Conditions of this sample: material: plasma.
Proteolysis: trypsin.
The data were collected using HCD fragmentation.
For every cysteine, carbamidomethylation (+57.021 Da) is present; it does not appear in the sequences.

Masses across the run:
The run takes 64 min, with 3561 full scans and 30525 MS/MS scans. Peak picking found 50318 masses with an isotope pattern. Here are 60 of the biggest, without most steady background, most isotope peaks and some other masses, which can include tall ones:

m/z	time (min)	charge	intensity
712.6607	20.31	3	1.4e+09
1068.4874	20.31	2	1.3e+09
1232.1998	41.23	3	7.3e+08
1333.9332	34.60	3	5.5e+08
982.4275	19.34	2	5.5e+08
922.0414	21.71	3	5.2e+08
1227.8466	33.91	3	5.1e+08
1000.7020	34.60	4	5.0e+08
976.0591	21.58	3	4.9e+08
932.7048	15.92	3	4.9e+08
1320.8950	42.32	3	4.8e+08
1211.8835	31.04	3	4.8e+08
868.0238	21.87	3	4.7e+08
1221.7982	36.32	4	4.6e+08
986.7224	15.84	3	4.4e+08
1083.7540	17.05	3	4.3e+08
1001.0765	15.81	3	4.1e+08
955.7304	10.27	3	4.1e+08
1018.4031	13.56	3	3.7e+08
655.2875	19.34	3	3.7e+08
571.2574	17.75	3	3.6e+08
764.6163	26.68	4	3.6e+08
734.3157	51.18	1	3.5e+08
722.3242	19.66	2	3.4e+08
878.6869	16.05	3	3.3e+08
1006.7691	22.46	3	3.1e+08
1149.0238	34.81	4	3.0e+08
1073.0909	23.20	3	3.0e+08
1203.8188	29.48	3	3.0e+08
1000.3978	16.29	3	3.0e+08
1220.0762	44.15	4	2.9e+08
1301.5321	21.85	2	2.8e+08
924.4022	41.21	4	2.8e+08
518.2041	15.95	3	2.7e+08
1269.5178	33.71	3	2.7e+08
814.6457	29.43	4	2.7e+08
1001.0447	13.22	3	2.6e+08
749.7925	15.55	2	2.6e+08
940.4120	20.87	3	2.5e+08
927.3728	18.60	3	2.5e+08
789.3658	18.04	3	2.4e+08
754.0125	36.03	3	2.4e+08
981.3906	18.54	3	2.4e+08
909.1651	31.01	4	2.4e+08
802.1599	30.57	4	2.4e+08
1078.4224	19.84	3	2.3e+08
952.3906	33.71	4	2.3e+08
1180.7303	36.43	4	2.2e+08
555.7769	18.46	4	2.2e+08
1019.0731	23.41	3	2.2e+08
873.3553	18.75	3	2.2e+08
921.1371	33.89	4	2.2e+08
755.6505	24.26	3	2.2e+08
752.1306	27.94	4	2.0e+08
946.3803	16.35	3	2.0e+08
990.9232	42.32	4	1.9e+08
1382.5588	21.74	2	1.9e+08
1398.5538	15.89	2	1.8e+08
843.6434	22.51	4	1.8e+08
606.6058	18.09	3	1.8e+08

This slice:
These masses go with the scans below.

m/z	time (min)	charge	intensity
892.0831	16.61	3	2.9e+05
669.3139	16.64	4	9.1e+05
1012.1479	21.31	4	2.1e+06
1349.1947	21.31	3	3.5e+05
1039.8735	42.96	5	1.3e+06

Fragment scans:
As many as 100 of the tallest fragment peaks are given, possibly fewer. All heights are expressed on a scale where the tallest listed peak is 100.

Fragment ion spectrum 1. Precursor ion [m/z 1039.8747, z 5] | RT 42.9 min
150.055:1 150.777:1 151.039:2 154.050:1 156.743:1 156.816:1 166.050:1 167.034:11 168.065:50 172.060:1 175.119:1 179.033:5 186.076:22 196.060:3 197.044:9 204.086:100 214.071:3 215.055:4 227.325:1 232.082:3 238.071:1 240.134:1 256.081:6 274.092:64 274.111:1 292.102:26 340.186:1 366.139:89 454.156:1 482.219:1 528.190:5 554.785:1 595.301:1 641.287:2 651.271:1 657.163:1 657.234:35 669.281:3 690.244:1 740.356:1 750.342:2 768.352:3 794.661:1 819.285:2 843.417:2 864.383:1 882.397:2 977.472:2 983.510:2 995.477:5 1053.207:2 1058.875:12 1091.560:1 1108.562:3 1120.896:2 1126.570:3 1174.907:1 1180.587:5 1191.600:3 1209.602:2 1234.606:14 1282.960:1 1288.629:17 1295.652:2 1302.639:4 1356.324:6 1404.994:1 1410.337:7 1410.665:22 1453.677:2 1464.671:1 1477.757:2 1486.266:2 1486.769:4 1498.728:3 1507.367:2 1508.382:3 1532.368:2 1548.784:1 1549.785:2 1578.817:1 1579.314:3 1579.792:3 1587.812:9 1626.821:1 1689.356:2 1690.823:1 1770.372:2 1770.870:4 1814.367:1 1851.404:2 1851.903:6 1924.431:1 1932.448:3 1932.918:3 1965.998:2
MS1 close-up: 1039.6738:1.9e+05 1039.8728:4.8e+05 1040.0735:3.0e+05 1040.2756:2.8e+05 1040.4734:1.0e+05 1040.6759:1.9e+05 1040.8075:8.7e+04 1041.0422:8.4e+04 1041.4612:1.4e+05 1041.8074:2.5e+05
First choice: ESVTDHVNLITPLEKPLQNFTLCFR, glycosylated (about 2223 Da of glycan, composition uncertain), taking the precursor as the M+1 isotope peak
Estimated confidence: 90%
Annotation: HexNAc-2H2O (168.065), y1 (175.119), HexNAc-H2O (186.076), HexNAc (204.086), internal PLE (340.186), HexHexNAc (366.139), y3 (482.219), Hex2HexNAc (528.190), b10++ (554.785), y4 (595.301), a6 (641.287), b6-H2O (651.271), b6 (669.281), a7 (740.356), b7-H2O (750.342), b7 (768.352), y6 (843.417), b8-H2O (864.383), b8 (882.397), b9-H2O (977.472), b9 (995.477), Y1+++ (1058.875), b10 (1108.562), Y2+++ (1126.570), y9-H2O (1180.587), b11-H2O (1191.600), b11 (1209.602), Y4+++ (1234.606), y10 (1295.652), Y0++ (1486.266), Y0++ M+1 (1486.769), b14 (1548.784), b14 M+1 (1549.785), Y1++ (1587.812), Y2++ (1689.356), Y3++ (1770.372), Y3++ M+1 (1770.870), Y4++ (1851.404), Y4++ M+1 (1851.903)

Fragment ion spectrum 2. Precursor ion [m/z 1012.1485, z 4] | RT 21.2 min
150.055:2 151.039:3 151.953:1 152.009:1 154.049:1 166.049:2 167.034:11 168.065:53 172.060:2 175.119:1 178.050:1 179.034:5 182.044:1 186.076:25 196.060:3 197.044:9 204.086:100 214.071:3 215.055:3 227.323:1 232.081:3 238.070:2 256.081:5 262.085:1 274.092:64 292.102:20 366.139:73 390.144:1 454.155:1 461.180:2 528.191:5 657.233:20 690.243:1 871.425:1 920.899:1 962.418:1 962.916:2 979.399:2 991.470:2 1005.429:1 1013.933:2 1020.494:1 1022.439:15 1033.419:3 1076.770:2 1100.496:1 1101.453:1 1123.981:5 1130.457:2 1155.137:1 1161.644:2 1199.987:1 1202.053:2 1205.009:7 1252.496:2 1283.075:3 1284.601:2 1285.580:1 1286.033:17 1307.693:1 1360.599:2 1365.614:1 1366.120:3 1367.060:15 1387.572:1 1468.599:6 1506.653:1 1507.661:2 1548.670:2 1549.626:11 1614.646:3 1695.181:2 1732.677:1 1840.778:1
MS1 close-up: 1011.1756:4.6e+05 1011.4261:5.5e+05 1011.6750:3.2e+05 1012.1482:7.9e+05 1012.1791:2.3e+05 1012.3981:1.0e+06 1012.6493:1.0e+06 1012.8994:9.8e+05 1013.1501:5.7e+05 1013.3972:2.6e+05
First choice: TCQAWSSMTPHQHN(HexNAc4Hex5NeuAc2)R
Estimated confidence: 90%
Annotation: HexNAc-2H2O (168.065), y1 (175.119), HexNAc-H2O (186.076), HexNAc (204.086), b2 (262.085), NeuAc-H2O (274.092), NeuAc (292.102), HexHexNAc (366.139), b3 (390.144), b4 (461.180), Hex2HexNAc (528.191), HexHexNAcNeuAc (657.233), y7-H2O (871.425), Y0++ (920.899), Y1++ (1022.439), Y2++ (1123.981), Y3++ (1205.009), Y4++ (1286.033), Y5++ (1367.060), Y0 (1840.778)

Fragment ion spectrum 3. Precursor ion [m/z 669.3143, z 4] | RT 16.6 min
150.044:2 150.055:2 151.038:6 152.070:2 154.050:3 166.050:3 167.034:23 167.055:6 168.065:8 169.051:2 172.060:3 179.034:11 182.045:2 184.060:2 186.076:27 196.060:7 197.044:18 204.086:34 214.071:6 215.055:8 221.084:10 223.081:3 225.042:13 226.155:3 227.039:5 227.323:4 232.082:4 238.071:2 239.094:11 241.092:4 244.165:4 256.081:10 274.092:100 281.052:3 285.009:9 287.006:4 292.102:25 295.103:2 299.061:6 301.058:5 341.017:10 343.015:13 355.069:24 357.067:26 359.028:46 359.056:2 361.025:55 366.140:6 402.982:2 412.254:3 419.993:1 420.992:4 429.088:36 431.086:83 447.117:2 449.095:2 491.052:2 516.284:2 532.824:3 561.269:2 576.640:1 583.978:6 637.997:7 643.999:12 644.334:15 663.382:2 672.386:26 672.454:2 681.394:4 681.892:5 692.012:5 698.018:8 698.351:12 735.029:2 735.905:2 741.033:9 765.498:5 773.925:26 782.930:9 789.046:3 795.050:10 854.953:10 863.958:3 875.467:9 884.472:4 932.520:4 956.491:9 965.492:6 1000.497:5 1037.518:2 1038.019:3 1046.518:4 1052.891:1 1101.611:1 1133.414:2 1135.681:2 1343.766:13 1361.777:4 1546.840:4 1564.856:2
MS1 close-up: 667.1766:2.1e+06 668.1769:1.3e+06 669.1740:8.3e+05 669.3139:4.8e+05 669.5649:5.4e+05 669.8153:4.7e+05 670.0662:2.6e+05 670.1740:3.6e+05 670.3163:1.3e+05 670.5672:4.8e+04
First choice: EPAPTTPKKPAPK and O-linked sugar of composition HexNAc2Hex2NeuAc2 (+1312.455 Da), position not fixed by the fragments
Estimated confidence: 90%
Annotation: HexNAc-2H2O (168.065), HexNAc-H2O (186.076), HexNAc (204.086), y2-H2O (226.155), y2 (244.165), NeuAc-H2O (274.092), NeuAc (292.102), HexHexNAc (366.140), y4 (412.254), y10++ (532.824), Y0++ (681.394), Y0++ M+1 (681.892), y7 (765.498), Y1++ (782.930), b9-H2O (932.520), y11 (1135.681), Y0 (1361.777), Y1 (1564.856)

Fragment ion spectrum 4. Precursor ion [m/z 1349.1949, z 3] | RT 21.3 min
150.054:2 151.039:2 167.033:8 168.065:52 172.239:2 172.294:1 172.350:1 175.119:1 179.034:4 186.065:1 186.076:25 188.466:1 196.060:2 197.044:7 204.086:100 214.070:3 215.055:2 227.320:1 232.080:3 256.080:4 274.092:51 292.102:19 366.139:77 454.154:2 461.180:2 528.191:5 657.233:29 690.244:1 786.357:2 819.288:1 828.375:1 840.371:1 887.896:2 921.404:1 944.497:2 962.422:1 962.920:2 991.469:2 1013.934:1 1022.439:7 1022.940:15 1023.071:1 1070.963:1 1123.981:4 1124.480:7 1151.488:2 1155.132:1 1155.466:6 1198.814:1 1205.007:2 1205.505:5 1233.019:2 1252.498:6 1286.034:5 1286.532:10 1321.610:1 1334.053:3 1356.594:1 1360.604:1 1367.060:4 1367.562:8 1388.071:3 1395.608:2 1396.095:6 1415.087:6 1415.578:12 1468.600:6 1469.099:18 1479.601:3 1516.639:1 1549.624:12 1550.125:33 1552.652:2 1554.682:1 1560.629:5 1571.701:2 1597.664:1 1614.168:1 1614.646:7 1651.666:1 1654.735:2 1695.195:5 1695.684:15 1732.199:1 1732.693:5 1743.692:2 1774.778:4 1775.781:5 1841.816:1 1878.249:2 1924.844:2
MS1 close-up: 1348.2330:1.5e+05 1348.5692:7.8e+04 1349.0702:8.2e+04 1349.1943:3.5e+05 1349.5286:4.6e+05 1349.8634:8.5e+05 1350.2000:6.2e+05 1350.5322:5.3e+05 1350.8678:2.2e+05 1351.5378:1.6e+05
First choice: TCQAWSSMTPHQHN(HexNAc4Hex5NeuAc2)R
Estimated confidence: 90%
Annotation: HexNAc-2H2O (168.065), y1 (175.119), HexNAc-H2O (186.076), HexNAc (204.086), NeuAc-H2O (274.092), NeuAc (292.102), HexHexNAc (366.139), b4 (461.180), Hex2HexNAc (528.191), HexHexNAcNeuAc (657.233), Y1++ (1022.439), Y1++ M+1 (1022.940), Y2++ (1123.981), Y2++ M+1 (1124.480), Y3++ (1205.007), Y3++ M+1 (1205.505), Y4++ (1286.034), Y4++ M+1 (1286.532), Y5++ (1367.060), Y5++ M+1 (1367.562), b12 (1415.578), b13 (1552.652)

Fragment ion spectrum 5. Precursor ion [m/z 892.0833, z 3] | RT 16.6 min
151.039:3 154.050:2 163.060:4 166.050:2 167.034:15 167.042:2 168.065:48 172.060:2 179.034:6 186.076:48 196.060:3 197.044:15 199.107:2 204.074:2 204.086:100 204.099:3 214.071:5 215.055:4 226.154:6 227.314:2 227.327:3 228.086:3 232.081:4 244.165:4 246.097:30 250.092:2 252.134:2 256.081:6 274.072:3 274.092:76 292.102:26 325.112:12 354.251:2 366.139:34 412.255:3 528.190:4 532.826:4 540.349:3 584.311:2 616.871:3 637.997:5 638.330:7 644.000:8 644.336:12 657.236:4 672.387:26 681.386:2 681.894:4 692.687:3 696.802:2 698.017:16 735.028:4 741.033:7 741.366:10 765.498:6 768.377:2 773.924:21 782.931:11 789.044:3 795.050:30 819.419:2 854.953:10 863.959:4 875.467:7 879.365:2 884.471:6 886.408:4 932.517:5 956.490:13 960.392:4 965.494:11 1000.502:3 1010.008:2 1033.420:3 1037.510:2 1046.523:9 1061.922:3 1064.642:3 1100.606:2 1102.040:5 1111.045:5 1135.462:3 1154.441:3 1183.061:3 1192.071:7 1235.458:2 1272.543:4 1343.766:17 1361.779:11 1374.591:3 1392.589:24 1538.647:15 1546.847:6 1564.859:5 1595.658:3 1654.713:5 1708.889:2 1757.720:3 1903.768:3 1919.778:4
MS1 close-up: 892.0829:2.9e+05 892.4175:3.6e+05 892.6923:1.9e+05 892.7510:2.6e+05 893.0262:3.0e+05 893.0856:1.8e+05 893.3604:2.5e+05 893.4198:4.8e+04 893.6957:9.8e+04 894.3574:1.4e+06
First choice: EPAPTTPKKPAPK plus O-linked sugar of composition HexNAc2Hex2NeuAc2 (+1312.455 Da), site not determined
Estimated confidence: 90%
Annotation: HexNAc-2H2O (168.065), HexNAc-H2O (186.076), a2 (199.107), HexNAc (204.086), y2-H2O (226.154), y2 (244.165), NeuAc-H2O (274.092), NeuAc (292.102), internal PKK (354.251), HexHexNAc (366.139), y4 (412.255), Hex2HexNAc (528.190), y10++ (532.826), y5 (540.349), y12++ (616.871), HexHexNAcNeuAc (657.236), Y0++ (681.386), y7 (765.498), Y1++ (782.931), b9-H2O (932.517), y10 (1064.642), b11-H2O (1100.606), Y0 (1361.779), Y1 (1564.859)

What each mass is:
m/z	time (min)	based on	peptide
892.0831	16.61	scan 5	EPAPTTPKKPAPK plus O-linked sugar of composition HexNAc2Hex2NeuAc2 (+1312.455 Da), site not determined
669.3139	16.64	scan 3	EPAPTTPKKPAPK with O-linked sugar of composition HexNAc2Hex2NeuAc2 (+1312.455 Da) (unlocalised)
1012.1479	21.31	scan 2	TCQAWSSMTPHQHN(HexNAc4Hex5NeuAc2)R
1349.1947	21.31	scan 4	TCQAWSSMTPHQHN(HexNAc4Hex5NeuAc2)R
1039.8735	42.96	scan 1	ESVTDHVNLITPLEKPLQNFTLCFR plus an N-glycan near 2223 Da; its composition is open, taking the precursor as the M+1 isotope peak